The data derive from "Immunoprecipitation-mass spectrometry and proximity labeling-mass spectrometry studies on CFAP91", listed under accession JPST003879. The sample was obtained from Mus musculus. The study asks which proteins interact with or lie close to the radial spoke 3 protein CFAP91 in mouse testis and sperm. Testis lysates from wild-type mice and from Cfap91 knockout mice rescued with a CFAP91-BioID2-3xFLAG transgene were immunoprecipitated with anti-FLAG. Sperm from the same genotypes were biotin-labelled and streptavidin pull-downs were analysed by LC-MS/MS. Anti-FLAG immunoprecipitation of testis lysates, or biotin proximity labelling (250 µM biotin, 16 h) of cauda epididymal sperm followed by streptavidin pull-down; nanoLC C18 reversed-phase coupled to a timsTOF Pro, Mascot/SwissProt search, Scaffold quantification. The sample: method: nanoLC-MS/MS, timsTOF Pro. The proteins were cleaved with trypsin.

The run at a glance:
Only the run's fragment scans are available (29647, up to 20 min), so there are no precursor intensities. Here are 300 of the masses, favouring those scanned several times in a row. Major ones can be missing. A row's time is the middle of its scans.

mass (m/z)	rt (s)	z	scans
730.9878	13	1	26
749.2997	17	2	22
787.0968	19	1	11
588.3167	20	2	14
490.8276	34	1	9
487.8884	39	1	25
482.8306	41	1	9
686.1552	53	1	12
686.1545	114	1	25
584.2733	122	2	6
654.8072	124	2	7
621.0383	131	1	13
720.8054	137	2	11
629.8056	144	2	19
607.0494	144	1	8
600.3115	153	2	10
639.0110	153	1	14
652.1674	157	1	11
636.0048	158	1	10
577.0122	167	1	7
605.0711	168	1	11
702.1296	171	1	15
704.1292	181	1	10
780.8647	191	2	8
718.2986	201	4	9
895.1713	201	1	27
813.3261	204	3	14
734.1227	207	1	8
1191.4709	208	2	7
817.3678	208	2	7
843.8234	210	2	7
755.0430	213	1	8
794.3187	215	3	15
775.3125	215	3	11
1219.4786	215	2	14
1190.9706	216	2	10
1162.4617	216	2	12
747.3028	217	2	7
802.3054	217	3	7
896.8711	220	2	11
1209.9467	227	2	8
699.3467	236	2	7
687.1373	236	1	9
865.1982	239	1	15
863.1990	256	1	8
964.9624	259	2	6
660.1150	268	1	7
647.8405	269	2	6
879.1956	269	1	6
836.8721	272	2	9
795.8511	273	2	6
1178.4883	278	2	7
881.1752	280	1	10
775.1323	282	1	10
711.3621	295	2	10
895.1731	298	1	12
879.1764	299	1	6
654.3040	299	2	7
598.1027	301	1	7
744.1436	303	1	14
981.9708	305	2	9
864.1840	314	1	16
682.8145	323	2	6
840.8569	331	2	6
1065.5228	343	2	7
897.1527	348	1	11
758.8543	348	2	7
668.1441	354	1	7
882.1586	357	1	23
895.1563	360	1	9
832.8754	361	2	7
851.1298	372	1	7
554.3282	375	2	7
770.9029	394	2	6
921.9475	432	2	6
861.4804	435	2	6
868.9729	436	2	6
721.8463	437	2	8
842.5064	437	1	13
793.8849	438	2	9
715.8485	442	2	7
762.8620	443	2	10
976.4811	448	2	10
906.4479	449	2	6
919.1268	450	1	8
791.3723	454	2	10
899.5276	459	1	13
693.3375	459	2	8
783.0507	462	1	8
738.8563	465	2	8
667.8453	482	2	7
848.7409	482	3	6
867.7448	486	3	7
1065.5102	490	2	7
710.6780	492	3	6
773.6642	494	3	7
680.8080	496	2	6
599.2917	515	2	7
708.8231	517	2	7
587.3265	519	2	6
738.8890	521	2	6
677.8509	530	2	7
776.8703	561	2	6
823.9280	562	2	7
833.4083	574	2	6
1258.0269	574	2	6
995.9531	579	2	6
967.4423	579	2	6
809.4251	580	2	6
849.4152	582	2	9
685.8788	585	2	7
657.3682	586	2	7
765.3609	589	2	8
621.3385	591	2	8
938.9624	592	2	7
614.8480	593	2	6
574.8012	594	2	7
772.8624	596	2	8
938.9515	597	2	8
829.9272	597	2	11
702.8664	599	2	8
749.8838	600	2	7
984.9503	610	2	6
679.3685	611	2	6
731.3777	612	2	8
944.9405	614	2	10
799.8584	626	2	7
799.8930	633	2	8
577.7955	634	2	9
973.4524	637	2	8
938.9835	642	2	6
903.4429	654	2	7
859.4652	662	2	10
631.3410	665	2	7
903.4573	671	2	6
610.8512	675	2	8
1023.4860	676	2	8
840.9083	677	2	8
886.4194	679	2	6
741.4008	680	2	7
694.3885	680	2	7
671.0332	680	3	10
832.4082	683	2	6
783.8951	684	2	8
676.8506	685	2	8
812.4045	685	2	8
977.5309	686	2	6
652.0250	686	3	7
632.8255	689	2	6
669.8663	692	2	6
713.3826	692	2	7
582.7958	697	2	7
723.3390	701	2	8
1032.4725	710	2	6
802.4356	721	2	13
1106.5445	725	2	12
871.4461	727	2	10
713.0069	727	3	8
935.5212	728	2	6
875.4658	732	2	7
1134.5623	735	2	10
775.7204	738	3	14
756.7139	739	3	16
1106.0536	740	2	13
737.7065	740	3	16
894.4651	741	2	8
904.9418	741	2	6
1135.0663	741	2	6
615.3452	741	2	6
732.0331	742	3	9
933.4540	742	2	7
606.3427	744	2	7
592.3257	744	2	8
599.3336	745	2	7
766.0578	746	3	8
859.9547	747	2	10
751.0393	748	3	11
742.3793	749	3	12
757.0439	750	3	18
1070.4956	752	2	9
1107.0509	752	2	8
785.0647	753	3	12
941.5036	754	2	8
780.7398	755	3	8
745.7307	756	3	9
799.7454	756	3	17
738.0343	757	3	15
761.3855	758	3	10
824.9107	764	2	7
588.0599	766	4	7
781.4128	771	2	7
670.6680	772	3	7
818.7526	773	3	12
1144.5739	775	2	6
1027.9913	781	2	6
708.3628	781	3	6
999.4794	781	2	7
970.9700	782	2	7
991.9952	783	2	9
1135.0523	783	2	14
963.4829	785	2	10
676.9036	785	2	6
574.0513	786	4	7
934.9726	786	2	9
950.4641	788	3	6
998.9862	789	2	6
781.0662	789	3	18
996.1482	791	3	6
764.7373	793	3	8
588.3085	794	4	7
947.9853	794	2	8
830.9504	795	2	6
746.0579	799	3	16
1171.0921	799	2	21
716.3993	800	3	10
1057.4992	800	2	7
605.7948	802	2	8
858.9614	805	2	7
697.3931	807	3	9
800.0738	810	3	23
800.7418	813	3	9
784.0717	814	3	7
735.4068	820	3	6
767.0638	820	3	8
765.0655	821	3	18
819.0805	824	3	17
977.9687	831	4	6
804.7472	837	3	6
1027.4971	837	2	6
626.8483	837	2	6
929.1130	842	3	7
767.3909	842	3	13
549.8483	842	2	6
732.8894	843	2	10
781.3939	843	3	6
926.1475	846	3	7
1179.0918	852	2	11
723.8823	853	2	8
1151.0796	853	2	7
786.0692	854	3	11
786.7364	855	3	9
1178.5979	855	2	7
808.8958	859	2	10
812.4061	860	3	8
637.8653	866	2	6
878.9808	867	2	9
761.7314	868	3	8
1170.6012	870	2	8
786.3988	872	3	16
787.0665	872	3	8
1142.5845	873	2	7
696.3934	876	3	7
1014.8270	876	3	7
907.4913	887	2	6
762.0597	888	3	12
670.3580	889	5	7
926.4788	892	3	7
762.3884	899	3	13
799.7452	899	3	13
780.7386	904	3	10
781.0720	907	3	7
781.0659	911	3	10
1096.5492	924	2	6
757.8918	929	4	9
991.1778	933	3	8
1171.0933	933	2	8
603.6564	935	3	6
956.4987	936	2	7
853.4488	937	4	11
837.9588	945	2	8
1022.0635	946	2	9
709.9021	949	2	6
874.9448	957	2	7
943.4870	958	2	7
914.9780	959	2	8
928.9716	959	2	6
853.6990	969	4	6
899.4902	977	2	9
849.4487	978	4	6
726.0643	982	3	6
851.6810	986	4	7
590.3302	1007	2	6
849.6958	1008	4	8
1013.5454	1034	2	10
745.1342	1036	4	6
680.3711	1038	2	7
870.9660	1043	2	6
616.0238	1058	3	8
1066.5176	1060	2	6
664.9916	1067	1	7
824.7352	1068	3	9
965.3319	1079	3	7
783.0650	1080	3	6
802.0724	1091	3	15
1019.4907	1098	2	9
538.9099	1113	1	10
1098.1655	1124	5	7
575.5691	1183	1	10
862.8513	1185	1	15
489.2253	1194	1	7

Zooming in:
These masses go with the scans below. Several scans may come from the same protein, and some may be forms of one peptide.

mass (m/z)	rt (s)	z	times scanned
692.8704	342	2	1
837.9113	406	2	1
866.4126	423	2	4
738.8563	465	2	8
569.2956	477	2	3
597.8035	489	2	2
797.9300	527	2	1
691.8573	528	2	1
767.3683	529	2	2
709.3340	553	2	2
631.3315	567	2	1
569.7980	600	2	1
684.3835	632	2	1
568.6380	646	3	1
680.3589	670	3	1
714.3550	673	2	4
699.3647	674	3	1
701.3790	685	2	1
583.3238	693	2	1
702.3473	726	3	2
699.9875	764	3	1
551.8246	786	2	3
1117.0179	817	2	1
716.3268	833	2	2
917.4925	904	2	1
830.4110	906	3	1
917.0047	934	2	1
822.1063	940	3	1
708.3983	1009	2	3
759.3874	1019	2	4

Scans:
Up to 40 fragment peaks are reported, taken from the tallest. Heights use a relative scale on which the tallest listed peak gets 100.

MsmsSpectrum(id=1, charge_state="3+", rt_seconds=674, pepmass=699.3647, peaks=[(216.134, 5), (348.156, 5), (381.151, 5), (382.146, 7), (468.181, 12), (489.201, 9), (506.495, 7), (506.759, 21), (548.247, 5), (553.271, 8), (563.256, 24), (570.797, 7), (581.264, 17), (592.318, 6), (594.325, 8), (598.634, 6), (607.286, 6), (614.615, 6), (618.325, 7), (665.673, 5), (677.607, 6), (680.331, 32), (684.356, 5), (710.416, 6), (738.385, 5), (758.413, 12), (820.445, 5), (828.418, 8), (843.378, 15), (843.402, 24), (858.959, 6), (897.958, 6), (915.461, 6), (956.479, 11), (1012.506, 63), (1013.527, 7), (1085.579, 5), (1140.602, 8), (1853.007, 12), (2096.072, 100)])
Suggested sequence: (cam)-GEHSIVYLKPSYAFGSVGK
Confidence: low
Runners-up: GEH(cam)SIVYLKPSYAFGSVGK (very low)
These differ only in where the modification sits.
Peak identities for the first candidate:
  594.325 y6+
  828.418 y8+
  915.461 y9+
  1012.506 y10+
  506.759 y10++
  1140.602 y11+
  570.797 y11++
  758.413 y14++
  1853.007 y17+
  381.151 b3+
  468.181 b4+
  581.264 b5+
  680.331 b6+
  843.402 b7+
  956.479 b8+
  563.256 b5-H2O+
  553.271 a5+
  2096.072 prec+
  348.156 int PSY

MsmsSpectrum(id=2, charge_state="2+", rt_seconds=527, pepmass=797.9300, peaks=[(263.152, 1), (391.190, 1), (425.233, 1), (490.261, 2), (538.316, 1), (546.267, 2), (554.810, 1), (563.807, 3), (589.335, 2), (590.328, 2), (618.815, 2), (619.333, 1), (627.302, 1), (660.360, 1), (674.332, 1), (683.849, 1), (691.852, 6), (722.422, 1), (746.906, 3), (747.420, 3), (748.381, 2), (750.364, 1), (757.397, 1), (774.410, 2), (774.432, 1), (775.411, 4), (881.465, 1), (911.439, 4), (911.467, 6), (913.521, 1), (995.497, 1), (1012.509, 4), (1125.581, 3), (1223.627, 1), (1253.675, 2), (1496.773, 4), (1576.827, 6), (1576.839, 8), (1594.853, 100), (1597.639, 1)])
Suggested sequence: VLEQLTHNAVVESR
Confidence: high
Runners-up: nothing close
Peak identities:
  391.190 y3+
  490.261 y4+
  589.335 y5+
  660.360 y6+
  774.410 y7+
  911.467 y8+
  1012.509 y9+
  1125.581 y10+
  1253.675 y11+
  691.852 y12++
  757.397 y7-NH3+
  995.497 y9-NH3+
  618.815 y11-NH3++
  1594.853 prec+

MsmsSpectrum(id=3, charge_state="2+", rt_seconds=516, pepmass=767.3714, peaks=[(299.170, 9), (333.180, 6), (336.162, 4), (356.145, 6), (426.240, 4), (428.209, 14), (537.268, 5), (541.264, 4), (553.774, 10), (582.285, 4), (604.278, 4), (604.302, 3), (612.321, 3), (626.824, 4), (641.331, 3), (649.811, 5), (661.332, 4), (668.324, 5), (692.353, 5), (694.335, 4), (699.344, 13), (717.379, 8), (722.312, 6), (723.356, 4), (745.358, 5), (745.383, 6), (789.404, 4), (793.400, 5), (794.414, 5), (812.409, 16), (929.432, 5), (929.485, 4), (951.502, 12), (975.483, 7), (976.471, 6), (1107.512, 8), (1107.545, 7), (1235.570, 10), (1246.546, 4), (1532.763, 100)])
Suggested sequence: (cam)-AAVEMYISAGEHAK
Confidence: medium
Runners-up: nothing close
Peak identities:
  541.264 y5+
  612.321 y6+
  699.344 y7+
  975.483 y9+
  553.774 y10++
  1235.570 y11+
  299.170 b3+
  428.209 b4+
  722.312 b6+
  794.414 y8-H2O+
  694.335 y13-H2O++

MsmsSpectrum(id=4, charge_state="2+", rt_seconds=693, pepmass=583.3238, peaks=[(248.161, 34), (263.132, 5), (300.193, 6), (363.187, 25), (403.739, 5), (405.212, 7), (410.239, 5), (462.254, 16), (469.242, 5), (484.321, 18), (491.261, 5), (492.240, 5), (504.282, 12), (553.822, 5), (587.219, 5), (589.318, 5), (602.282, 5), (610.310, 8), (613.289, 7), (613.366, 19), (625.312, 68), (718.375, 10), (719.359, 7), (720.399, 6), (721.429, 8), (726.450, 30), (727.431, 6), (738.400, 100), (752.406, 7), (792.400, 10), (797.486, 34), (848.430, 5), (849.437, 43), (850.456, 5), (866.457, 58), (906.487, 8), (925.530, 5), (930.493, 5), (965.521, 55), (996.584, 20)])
Suggested sequence: SLVQLYVDTK
Confidence: high
Runners-up: nothing close
Peak identities:
  248.161 y2+
  363.187 y3+
  462.254 y4+
  625.312 y5+
  738.400 y6+
  866.457 y7+
  965.521 y8+
  300.193 b3+
  720.399 y6-H2O+
  849.437 y7-NH3+
  410.239 b4-H2O+
  405.212 int QLY
  504.282 int VQLY
Likely also present: AVAQALEVIPR (2+, m/z 583.85): y4+ 484.321, y5+ 613.366, y6+ 726.450, y7+ 797.486, y9+ 996.584

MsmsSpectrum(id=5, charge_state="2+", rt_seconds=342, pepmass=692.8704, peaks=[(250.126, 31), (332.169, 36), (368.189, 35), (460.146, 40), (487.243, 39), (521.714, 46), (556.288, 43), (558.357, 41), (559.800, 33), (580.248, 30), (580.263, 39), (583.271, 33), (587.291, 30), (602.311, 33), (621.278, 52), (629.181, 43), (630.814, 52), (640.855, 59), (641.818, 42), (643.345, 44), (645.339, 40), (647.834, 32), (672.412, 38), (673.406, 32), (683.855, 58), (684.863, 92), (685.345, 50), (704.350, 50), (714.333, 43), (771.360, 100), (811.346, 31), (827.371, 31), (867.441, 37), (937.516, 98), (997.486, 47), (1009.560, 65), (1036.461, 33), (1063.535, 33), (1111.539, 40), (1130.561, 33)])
Suggested sequence: TFQAHQNGLLQK
Confidence: fairly high
Runners-up: nothing close
Peak identities:
  558.357 y5+
  672.412 y6+
  937.516 y8+
  827.371 b7+
  997.486 b9+
  683.855 prec-H2O++

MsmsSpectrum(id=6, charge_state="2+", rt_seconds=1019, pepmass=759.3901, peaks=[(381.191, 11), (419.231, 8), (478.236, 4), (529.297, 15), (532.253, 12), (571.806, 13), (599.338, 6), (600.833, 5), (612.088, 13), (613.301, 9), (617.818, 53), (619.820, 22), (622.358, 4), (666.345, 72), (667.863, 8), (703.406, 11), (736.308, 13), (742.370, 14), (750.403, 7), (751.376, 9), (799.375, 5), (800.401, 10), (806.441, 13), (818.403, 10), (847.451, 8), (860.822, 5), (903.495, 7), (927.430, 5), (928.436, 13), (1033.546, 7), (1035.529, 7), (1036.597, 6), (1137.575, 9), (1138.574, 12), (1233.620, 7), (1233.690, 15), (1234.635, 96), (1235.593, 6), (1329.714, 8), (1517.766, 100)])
Suggested sequence: WPPPLQWQYFR
Confidence: high
Runners-up: nothing close
Peak identities:
  613.301 y4+
  799.375 y5+
  927.430 y6+
  1137.575 y8+
  1234.635 y9+
  617.818 y9++
  666.345 y10++
  381.191 b3+
  478.236 b4+
  1517.766 prec+
  1138.574 y8+ iso1

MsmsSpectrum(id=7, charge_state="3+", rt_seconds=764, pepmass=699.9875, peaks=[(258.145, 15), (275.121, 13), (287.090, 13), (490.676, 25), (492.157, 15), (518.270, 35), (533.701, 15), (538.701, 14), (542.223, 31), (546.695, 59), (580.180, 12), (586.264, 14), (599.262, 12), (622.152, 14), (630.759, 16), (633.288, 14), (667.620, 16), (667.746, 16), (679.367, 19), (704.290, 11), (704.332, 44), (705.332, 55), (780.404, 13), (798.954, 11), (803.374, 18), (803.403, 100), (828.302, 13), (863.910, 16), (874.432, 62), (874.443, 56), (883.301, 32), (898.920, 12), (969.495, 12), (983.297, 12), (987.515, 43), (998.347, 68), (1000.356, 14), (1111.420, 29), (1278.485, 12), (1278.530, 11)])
Suggested sequence: DGNSEEHNDILAVADWGQK
Confidence: fairly high
Runners-up: nothing close
Peak identities:
  518.270 y4+
  633.288 y5+
  704.332 y6+
  803.403 y7+
  874.443 y8+
  987.515 y9+
  883.301 b8+
  998.347 b9+
  1111.420 b10+
  258.145 y2-NH3+
  969.495 y9-H2O+
  490.676 b9-H2O++
  1278.530 b12-NH3+

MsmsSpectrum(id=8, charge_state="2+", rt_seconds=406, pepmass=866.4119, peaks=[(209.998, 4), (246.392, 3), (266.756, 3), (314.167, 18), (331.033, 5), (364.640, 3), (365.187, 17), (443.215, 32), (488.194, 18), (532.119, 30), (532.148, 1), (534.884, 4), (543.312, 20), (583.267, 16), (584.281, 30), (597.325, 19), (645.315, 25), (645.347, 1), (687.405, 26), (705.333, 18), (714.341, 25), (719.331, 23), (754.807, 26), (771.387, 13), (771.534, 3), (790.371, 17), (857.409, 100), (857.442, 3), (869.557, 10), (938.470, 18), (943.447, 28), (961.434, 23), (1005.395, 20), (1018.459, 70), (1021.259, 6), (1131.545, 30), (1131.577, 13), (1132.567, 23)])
Suggested sequence: EAIESAIGGNAYQH(cam)SK
Confidence: very low
Runners-up: nothing close
Peak identities:
  719.331 y5+
  790.371 y6+
  961.434 y8+
  1018.459 y9+
  1131.545 y10+
  645.315 y12++
  314.167 b3+
  443.215 b4+
  771.387 b8+
  943.447 y8-H2O+
  583.267 b6-H2O+
  857.409 prec-H2O++

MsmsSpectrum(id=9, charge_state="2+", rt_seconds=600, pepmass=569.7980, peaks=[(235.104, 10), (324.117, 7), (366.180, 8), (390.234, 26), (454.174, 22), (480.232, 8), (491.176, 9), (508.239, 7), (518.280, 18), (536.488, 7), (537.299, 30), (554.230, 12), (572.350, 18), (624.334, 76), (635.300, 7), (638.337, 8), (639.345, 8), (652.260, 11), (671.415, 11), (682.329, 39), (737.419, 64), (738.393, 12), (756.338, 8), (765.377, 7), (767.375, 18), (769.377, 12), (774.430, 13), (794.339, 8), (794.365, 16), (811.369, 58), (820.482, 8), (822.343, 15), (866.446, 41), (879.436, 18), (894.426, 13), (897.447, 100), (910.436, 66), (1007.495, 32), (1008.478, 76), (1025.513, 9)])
Suggested sequence: LQC(cam)LSFSGVK
Confidence: high
Runners-up: nothing close
Peak identities:
  390.234 y4+
  537.299 y5+
  624.334 y6+
  737.419 y7+
  897.447 y8+
  1025.513 y9+
  879.436 y8-H2O+
  1007.495 y9-H2O+
  1008.478 y9-NH3+

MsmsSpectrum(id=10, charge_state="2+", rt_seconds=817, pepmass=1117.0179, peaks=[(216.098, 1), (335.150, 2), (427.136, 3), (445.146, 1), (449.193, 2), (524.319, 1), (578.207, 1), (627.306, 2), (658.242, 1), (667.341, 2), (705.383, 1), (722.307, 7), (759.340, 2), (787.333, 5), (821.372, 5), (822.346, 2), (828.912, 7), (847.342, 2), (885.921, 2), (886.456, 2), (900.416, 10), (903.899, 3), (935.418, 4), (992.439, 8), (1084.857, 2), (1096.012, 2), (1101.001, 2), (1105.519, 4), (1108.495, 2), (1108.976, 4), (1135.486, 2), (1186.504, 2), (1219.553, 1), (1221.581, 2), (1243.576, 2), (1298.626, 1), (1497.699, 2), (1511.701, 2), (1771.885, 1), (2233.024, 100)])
Suggested sequence: C(cam)STNNPLLNNLGNVC(cam)INC(cam)R
Confidence: high
Runners-up: nothing close
Peak identities:
  335.150 y2+
  449.193 y3+
  722.307 y5+
  821.372 y6+
  935.418 y7+
  992.439 y8+
  1105.519 y9+
  1219.553 y10+
  828.912 y14++
  787.333 b7+
  900.416 b8+
  1298.626 b12+
  1511.701 b14+
  445.146 b4-H2O+
  759.340 a7+
  1108.495 prec-NH3++
  2233.024 prec+

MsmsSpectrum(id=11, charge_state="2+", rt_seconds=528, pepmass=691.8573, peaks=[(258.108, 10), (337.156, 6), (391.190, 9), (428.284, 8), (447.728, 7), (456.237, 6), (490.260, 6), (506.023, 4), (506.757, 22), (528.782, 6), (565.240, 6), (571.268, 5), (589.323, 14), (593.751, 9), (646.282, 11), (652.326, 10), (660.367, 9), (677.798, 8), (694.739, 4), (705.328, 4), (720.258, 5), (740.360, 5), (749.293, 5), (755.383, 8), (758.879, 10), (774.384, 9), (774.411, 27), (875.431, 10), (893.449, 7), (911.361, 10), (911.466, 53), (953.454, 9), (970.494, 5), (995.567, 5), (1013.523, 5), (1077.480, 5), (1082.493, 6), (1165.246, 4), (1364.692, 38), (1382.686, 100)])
Against scan 2, this peptide measures about 212.15 Da lighter. The peaks in common include scan 2's y3+, y4+, y5+, y6+, y7+ and y8+.
Suggested sequence: EQLTHNAVVESR
Confidence: high
Runners-up: nothing close
Peak identities:
  391.190 y3+
  490.260 y4+
  589.323 y5+
  660.367 y6+
  774.411 y7+
  911.466 y8+
  456.237 y8++
  506.757 y9++
  258.108 b2+
  893.449 b8+
  447.728 y8-NH3++
  705.328 b6-H2O+
  875.431 b8-H2O+

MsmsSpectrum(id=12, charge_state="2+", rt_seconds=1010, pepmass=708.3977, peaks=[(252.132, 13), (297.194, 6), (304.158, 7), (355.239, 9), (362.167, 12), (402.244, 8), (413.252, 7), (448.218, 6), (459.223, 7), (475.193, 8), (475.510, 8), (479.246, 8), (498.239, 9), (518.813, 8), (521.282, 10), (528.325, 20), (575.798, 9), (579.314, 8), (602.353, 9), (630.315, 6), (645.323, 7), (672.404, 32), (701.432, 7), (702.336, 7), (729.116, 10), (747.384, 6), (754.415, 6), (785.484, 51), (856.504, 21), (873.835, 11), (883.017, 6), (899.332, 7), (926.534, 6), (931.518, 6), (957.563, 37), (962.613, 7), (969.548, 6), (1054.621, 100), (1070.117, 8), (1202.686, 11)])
Suggested sequence: VDFPTAIGVVLER
Confidence: fairly high
Runners-up: nothing close
Peak identities:
  304.158 y2+
  672.404 y6+
  785.484 y7+
  856.504 y8+
  957.563 y9+
  1054.621 y10+
  362.167 b3+
  459.223 b4+
  518.813 y10-H2O++

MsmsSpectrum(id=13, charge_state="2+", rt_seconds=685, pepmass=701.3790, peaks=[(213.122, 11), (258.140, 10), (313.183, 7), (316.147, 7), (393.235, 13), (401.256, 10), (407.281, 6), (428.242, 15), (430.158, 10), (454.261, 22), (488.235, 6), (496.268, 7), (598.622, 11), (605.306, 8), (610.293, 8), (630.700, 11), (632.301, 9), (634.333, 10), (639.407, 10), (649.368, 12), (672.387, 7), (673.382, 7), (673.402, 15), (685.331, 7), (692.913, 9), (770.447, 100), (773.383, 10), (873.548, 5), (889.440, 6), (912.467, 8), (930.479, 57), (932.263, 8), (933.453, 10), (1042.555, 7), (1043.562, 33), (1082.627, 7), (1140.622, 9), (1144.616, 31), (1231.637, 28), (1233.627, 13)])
Suggested sequence: (cam)-LSTLC(cam)PSAVLQR
Confidence: fairly high
Runners-up: nothing close
Peak identities:
  673.402 y6+
  770.447 y7+
  930.479 y8+
  1043.562 y9+
  1144.616 y10+
  1231.637 y11+
  258.140 b2+
  632.301 b5+
  912.467 y8-H2O+
  454.261 b4-H2O+

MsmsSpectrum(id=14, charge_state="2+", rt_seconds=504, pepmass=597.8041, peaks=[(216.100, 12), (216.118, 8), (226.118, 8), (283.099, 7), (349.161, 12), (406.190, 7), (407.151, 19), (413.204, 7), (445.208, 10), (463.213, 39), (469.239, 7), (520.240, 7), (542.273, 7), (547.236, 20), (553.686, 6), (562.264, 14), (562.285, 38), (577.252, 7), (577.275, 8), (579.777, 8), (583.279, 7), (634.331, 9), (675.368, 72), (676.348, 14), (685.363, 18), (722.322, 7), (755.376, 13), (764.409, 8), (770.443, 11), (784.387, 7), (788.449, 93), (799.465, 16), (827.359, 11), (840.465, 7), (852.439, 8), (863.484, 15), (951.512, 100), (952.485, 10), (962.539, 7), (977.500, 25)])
Suggested sequence: (cam)-GEYILVGGSDK
Confidence: medium
Runners-up: nothing close
Peak identities:
  406.190 y4+
  463.213 y5+
  562.285 y6+
  675.368 y7+
  788.449 y8+
  951.512 y9+
  407.151 b3+
  520.240 b4+
  445.208 y5-H2O+
  770.443 y8-H2O+
  216.100 a2+

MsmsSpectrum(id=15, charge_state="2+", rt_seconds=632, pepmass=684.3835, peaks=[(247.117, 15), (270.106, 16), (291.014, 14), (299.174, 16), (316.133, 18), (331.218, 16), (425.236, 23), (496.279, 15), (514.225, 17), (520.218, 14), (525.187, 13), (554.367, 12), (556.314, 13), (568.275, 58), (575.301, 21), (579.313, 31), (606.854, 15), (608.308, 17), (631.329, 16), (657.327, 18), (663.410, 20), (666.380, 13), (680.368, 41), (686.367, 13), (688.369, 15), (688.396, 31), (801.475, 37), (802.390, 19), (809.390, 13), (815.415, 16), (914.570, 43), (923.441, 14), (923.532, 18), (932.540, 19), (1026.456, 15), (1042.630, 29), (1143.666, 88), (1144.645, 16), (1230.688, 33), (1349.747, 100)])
Suggested sequence: HSTQLLLASELR
Confidence: high
Runners-up: nothing close
Peak identities:
  575.301 y5+
  688.396 y6+
  801.475 y7+
  914.570 y8+
  1042.630 y9+
  1143.666 y10+
  1230.688 y11+
  680.368 b6+
  606.854 y11-H2O++

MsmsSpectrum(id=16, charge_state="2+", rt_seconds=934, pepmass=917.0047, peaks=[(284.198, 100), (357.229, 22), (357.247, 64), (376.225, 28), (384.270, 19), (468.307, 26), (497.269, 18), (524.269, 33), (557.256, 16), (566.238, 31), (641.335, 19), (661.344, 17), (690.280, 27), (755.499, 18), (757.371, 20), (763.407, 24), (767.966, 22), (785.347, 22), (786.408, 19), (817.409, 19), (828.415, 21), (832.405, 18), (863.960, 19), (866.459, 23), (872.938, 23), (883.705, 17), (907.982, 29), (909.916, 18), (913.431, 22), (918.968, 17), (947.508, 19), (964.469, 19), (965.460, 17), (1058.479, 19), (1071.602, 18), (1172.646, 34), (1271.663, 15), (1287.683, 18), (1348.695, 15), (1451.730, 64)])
Suggested sequence: (cam)-LLVYDTSDGTLLQPLK
Confidence: very low
Runners-up: nothing close
Peak identities:
  357.247 y3+
  1071.602 y10+
  1172.646 y11+
  1287.683 y12+
  284.198 b2+
  661.344 b5+
  964.469 b8+
  1348.695 b12+
  907.982 prec-H2O++
  376.225 int LVY

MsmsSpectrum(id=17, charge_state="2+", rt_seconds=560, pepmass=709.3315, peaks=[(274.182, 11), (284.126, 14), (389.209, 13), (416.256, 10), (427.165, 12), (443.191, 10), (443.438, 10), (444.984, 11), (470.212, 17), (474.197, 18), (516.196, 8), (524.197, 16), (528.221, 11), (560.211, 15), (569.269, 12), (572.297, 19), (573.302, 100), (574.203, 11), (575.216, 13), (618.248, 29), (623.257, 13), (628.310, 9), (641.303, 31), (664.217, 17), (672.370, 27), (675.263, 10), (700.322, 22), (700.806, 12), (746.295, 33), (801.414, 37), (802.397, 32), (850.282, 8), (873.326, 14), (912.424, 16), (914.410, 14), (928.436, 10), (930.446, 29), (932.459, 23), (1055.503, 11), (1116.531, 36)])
Suggested sequence: ATEWEEVSPDVR
Confidence: high
Runners-up: nothing close
Peak identities:
  274.182 y2+
  389.209 y3+
  573.302 y5+
  672.370 y6+
  801.414 y7+
  930.446 y8+
  1116.531 y9+
  746.295 b6+
  912.424 y8-H2O+
  284.126 b3-H2O+
  470.212 b4-H2O+
  700.322 prec-H2O++
  700.806 prec-NH3++

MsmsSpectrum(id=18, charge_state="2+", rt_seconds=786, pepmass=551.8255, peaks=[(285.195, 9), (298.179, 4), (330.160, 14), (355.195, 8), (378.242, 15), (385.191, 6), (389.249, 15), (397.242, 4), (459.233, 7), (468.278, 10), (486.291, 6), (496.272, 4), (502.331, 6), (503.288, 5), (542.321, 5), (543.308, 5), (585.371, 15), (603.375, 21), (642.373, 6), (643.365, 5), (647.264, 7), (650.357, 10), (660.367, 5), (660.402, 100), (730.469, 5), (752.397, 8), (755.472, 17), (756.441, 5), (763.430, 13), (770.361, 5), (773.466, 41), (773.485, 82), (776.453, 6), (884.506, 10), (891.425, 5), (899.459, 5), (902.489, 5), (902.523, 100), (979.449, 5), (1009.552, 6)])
Suggested sequence: SIELGTLTIR
Confidence: high
Runners-up: nothing close
Peak identities:
  389.249 y3+
  502.331 y4+
  603.375 y5+
  660.402 y6+
  773.485 y7+
  902.523 y8+
  330.160 b3+
  585.371 y5-H2O+
  643.365 y6-NH3+
  755.472 y7-H2O+
  756.441 y7-NH3+
  378.242 y7-H2O++
  884.506 y8-H2O+
  543.308 prec-NH3++

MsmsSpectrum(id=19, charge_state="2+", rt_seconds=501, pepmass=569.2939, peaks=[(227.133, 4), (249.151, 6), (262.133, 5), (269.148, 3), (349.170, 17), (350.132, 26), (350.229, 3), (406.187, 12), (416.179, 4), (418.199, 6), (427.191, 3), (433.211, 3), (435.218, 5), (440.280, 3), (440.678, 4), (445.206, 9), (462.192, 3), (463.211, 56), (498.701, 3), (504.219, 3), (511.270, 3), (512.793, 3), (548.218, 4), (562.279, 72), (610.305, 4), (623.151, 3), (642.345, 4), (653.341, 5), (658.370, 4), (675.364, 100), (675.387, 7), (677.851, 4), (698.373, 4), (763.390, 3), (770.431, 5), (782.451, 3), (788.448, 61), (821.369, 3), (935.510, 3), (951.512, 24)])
Suggested sequence: GEYILVGGSDK
Confidence: high
Runners-up: nothing close
Peak identities:
  262.133 y2+
  349.170 y3+
  406.187 y4+
  562.279 y6+
  788.448 y8+
  951.512 y9+
  350.132 b3+
  463.211 b4+
  675.364 b6+
  770.431 y8-H2O+
  445.206 b4-H2O+
  435.218 a4+

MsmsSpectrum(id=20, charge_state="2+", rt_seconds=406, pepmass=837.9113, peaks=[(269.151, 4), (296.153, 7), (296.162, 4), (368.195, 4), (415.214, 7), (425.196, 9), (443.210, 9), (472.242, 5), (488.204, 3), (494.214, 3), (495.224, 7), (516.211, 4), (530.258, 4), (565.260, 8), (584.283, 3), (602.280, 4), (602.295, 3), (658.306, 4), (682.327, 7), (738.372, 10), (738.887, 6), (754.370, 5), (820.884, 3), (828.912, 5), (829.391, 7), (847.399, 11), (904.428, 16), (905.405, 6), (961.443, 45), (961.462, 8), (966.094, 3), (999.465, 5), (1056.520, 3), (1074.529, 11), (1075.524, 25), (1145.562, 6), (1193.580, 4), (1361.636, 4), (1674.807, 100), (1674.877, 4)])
Suggested sequence: EAIESAIGGNAYQHSK
Confidence: fairly high
Runners-up: nothing close
Peak identities:
  847.399 y7+
  904.428 y8+
  961.443 y9+
  1074.529 y10+
  1145.562 y11+
  1361.636 y13+
  443.210 b4+
  1056.520 y10-H2O+
  296.162 b3-H2O+
  425.196 b4-H2O+
  415.214 a4+
  829.391 prec-NH3++
  1674.807 prec+

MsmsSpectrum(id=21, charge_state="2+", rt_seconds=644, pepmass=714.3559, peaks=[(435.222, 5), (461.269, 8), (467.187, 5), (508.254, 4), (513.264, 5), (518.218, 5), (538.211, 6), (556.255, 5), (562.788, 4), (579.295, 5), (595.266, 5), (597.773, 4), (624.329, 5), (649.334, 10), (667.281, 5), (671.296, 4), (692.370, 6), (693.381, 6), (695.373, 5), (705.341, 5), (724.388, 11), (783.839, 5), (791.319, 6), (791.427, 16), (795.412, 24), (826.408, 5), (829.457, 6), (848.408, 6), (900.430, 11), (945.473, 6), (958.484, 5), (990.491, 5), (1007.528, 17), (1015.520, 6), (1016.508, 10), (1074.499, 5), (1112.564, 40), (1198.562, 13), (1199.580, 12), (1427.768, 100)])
Suggested sequence: LDSPGYAAETYLK
Confidence: high
Runners-up: nothing close
Peak identities:
  724.388 y6+
  795.412 y7+
  958.484 y8+
  1015.520 y9+
  508.254 y9++
  1112.564 y10+
  1199.580 y11+
  705.341 prec-H2O++

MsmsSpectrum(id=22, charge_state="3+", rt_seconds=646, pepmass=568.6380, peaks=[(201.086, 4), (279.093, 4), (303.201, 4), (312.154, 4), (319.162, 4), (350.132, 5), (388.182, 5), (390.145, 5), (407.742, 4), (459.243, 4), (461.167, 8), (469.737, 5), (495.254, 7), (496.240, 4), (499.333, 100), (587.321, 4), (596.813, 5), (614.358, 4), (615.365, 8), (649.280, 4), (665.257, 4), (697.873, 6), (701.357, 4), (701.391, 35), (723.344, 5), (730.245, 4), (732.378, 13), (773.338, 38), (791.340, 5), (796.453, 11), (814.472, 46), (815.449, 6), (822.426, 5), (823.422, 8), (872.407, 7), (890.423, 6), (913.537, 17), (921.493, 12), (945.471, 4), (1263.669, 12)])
Suggested sequence: QIAEAYDVLSDPVKR
Confidence: fairly high
Runners-up: nothing close
Peak identities:
  499.333 y4+
  614.358 y5+
  701.391 y6+
  814.472 y7+
  407.742 y7++
  913.537 y8+
  890.423 b8+
  796.453 y7-H2O+
  587.321 y10-H2O++
  495.254 b5-H2O+
  496.240 b5-NH3+
  773.338 b7-H2O+
  872.407 b8-H2O+
  201.086 int AE
  312.154 int DPV
  350.132 int AYD

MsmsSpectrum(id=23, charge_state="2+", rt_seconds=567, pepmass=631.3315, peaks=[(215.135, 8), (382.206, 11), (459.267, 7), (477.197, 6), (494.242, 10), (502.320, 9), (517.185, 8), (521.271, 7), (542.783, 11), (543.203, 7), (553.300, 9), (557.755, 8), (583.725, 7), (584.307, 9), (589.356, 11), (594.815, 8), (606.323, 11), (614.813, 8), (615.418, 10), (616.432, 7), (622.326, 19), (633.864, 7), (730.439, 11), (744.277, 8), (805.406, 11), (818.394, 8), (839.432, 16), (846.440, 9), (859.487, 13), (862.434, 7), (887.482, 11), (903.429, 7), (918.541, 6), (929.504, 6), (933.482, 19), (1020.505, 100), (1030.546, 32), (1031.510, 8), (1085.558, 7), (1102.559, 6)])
Suggested sequence: LQSAGSELFGPR
Confidence: fairly high
Runners-up: nothing close
Peak identities:
  589.356 y5+
  805.406 y7+
  862.434 y8+
  1020.505 y10+
  933.482 b9+
  382.206 b4-H2O+
  622.326 prec-H2O++
Likely also present: C(cam)AGNEDIITLR (2+, m/z 631.31): y5+ 615.418, y6+ 730.439, y7+ 859.487, y9+ 1030.546

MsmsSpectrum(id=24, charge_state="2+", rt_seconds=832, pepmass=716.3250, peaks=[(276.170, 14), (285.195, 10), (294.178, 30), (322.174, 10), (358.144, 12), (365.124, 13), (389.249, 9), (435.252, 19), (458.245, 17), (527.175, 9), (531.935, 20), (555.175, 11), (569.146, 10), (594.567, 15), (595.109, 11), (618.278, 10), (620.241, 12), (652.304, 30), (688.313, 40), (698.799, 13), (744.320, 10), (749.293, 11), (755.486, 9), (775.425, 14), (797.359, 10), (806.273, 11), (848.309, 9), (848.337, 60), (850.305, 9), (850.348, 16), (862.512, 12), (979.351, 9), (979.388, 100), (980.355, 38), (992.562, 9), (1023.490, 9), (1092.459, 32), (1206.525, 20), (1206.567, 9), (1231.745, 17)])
Suggested sequence: EPLLMC(cam)AC(cam)YFK
Confidence: high
Runners-up: nothing close
Peak identities:
  294.178 y2+
  688.313 y5+
  848.337 y6+
  979.388 y7+
  1092.459 y8+
  276.170 y2-H2O+
  322.174 b3-H2O+
  435.252 b4-H2O+
  797.359 b7-H2O+

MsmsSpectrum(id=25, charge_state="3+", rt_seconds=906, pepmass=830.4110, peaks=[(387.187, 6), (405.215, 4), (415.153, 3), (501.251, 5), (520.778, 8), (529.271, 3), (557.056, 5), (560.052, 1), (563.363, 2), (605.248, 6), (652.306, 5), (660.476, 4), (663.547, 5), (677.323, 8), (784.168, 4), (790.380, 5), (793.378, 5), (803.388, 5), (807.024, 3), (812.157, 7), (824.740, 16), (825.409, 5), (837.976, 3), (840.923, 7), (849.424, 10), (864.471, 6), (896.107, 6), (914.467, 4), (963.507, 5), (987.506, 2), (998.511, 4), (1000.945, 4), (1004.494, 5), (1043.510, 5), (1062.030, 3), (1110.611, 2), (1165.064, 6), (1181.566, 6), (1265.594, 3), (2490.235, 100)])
Suggested sequence: KFEC(cam)NLLVVC(cam)ADHIILC(cam)QEK
Confidence: fairly high
Runners-up: nothing close
Peak identities:
  677.323 y5+
  520.778 y8++
  849.424 y14++
  405.215 b3+
  963.507 b16++
  1043.510 b17++
  387.187 y3-NH3+
  840.923 y14-NH3++
  987.506 b8-NH3+
  824.740 prec-NH3+++

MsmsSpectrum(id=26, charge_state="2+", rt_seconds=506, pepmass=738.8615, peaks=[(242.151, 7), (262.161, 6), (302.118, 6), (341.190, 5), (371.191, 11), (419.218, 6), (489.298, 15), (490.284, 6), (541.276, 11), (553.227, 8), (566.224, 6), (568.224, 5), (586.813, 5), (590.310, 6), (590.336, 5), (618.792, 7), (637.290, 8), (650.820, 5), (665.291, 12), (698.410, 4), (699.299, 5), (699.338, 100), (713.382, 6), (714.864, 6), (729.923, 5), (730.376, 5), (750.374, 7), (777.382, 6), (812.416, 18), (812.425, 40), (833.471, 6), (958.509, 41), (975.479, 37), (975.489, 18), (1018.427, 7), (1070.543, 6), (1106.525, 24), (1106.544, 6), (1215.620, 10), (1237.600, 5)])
Suggested sequence: AAVEMYISAGEHAK
Confidence: fairly high
Runners-up: nothing close
Peak identities:
  541.276 y5+
  699.338 y7+
  812.425 y8+
  975.489 y9+
  1106.525 y10+
  242.151 b3+
  371.191 b4+
  665.291 b6+

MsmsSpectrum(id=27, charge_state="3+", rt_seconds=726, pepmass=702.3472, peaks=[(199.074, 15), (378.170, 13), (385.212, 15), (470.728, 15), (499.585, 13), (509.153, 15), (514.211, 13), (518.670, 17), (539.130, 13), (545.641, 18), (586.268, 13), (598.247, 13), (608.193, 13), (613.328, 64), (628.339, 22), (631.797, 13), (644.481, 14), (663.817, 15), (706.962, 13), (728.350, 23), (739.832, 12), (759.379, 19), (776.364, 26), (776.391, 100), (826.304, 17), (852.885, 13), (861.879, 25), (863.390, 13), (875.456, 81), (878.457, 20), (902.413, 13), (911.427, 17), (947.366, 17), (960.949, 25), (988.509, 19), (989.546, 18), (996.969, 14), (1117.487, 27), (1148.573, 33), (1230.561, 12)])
Suggested sequence: LAVVDENDTC(cam)LVYDIHTK
Confidence: fairly high
Runners-up: nothing close
Peak identities:
  613.328 y5+
  776.391 y6+
  875.456 y7+
  1148.573 y9+
  861.879 y14++
  911.427 y15++
  960.949 y16++
  1117.487 b10+
  1230.561 b11+
  852.885 y14-H2O++
  902.413 y15-H2O++

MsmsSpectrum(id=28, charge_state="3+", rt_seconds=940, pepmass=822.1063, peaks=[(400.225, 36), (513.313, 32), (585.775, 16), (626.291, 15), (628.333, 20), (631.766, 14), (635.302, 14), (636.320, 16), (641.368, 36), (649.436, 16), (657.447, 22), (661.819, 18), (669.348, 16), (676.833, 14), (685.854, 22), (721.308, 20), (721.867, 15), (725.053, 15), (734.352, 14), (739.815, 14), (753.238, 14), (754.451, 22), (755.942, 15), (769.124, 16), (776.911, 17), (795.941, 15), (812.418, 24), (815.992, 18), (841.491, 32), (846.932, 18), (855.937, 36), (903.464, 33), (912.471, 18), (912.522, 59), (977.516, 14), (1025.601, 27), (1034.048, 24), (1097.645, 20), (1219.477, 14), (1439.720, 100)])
Suggested sequence: NTETSRPSPEAVVALASLQLPAGR
Confidence: fairly high
Runners-up: nothing close
Peak identities:
  400.225 y4+
  513.313 y5+
  641.368 y6+
  754.451 y7+
  841.491 y8+
  912.522 y9+
  1025.601 y10+
  585.775 b11++
  635.302 b12++
  1439.720 b14+
  776.911 b15++
  812.418 b16++
  855.937 b17++
  912.471 b18++
  626.291 b12-H2O++
  846.932 b17-H2O++
  903.464 b18-H2O++

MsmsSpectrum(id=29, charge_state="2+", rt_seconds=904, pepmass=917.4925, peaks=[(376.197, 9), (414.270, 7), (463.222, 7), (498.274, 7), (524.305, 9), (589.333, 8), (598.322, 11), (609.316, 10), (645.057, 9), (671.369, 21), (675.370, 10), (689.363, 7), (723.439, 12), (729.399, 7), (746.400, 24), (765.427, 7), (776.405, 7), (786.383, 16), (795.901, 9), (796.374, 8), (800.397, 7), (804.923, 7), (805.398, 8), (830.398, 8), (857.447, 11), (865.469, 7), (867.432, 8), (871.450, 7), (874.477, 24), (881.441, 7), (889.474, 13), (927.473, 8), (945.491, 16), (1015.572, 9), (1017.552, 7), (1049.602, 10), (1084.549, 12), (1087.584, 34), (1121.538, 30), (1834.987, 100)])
Suggested sequence: GTFLVTQAAAQALVSSGGR
Confidence: fairly high
Runners-up: nothing close
Peak identities:
  376.197 y4+
  463.222 y5+
  675.370 y7+
  874.477 y9+
  1087.584 y12+
  889.474 b9+
  857.447 y9-NH3+
  729.399 b7-H2O+
  871.450 b9-H2O+

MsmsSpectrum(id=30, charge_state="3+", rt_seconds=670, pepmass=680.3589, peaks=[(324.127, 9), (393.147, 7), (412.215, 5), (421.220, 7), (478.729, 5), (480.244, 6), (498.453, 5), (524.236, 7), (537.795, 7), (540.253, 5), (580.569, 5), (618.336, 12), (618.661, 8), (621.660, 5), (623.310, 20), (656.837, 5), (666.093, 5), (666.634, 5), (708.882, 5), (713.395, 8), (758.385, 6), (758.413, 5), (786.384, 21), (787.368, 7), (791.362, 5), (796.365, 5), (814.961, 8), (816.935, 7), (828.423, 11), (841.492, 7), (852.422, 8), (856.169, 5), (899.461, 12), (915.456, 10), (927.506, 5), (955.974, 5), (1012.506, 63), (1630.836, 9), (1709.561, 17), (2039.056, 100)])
Suggested sequence: GEHSIVYLKPSYAFGSVGK
Confidence: high
Runners-up: nothing close
Peak identities:
  828.423 y8+
  915.456 y9+
  1012.506 y10+
  708.882 y13++
  758.413 y14++
  814.961 y15++
  324.127 b3+
  524.236 b5+
  623.310 b6+
  786.384 b7+
  899.461 b8+
  618.336 y12-H2O++
  393.147 b4-H2O+
  758.385 a7+
  2039.056 prec+

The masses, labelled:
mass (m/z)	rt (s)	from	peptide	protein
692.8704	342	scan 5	TFQAHQNGLLQK	Txnrd3
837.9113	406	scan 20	EAIESAIGGNAYQHSK	Dynlt1
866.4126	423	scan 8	EAIESAIGGNAYQH(cam)SK (only a guess)	Dynlt1, if the peptide is right
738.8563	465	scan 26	AAVEMYISAGEHAK	Ift122
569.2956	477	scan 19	GEYILVGGSDK	Ift122
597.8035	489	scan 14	(cam)-GEYILVGGSDK (uncertain)	Ift122, if the peptide is right
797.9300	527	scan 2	VLEQLTHNAVVESR	Ift122
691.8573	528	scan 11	EQLTHNAVVESR	Ift122
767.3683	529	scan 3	(cam)-AAVEMYISAGEHAK (uncertain)	Ift122, if the peptide is right
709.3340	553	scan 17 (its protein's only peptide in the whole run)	ATEWEEVSPDVR	Capn11 (rests on one peptide)
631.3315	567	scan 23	LQSAGSELFGPR	Cul9
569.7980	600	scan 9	LQC(cam)LSFSGVK	Ift122
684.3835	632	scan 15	HSTQLLLASELR	Cul9
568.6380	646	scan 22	QIAEAYDVLSDPVKR	Dnajb13
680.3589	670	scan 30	GEHSIVYLKPSYAFGSVGK	Fkbp4
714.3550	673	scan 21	LDSPGYAAETYLK	Ift122
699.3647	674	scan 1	(cam)-GEHSIVYLKPSYAFGSVGK (uncertain)	Fkbp4, if the peptide is right
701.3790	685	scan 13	(cam)-LSTLC(cam)PSAVLQR	Cand1
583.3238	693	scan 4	SLVQLYVDTK	Ift122
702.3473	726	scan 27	LAVVDENDTC(cam)LVYDIHTK	Ift122
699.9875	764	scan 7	DGNSEEHNDILAVADWGQK	a variant or close relative of Ift122
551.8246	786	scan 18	SIELGTLTIR	Ift122
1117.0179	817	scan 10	C(cam)STNNPLLNNLGNVC(cam)INC(cam)R	Ift122
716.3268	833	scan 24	EPLLMC(cam)AC(cam)YFK	Ift122
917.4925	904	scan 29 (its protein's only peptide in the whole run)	GTFLVTQAAAQALVSSGGR	Hsd17b8 (rests on one peptide)
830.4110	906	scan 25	KFEC(cam)NLLVVC(cam)ADHIILC(cam)QEK	Ift122
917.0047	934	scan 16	(cam)-LLVYDTSDGTLLQPLK (only a guess)	Ift122, if the peptide is right
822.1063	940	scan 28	NTETSRPSPEAVVALASLQLPAGR	Cul9
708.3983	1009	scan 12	VDFPTAIGVVLER	Actl6a
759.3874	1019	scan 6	WPPPLQWQYFR	Ift122

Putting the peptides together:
- Scans 2, 4, 6, 7, 9, 10, 11, 18, 19, 21, 24, 25, 26 and 27: 14 peptides of Intraflagellar transport protein 122 homolog (Ift122, Q6NWV3) or of its close relatives. Scans 3, 14 and 16 may belong here too.
- Scans 15, 23 and 28: 3 peptides of Cullin-9 (Cul9, Q80TT8). These scans cover residues 1093-1104, 1512-1523 and 1976-1999 of its 2530 residues.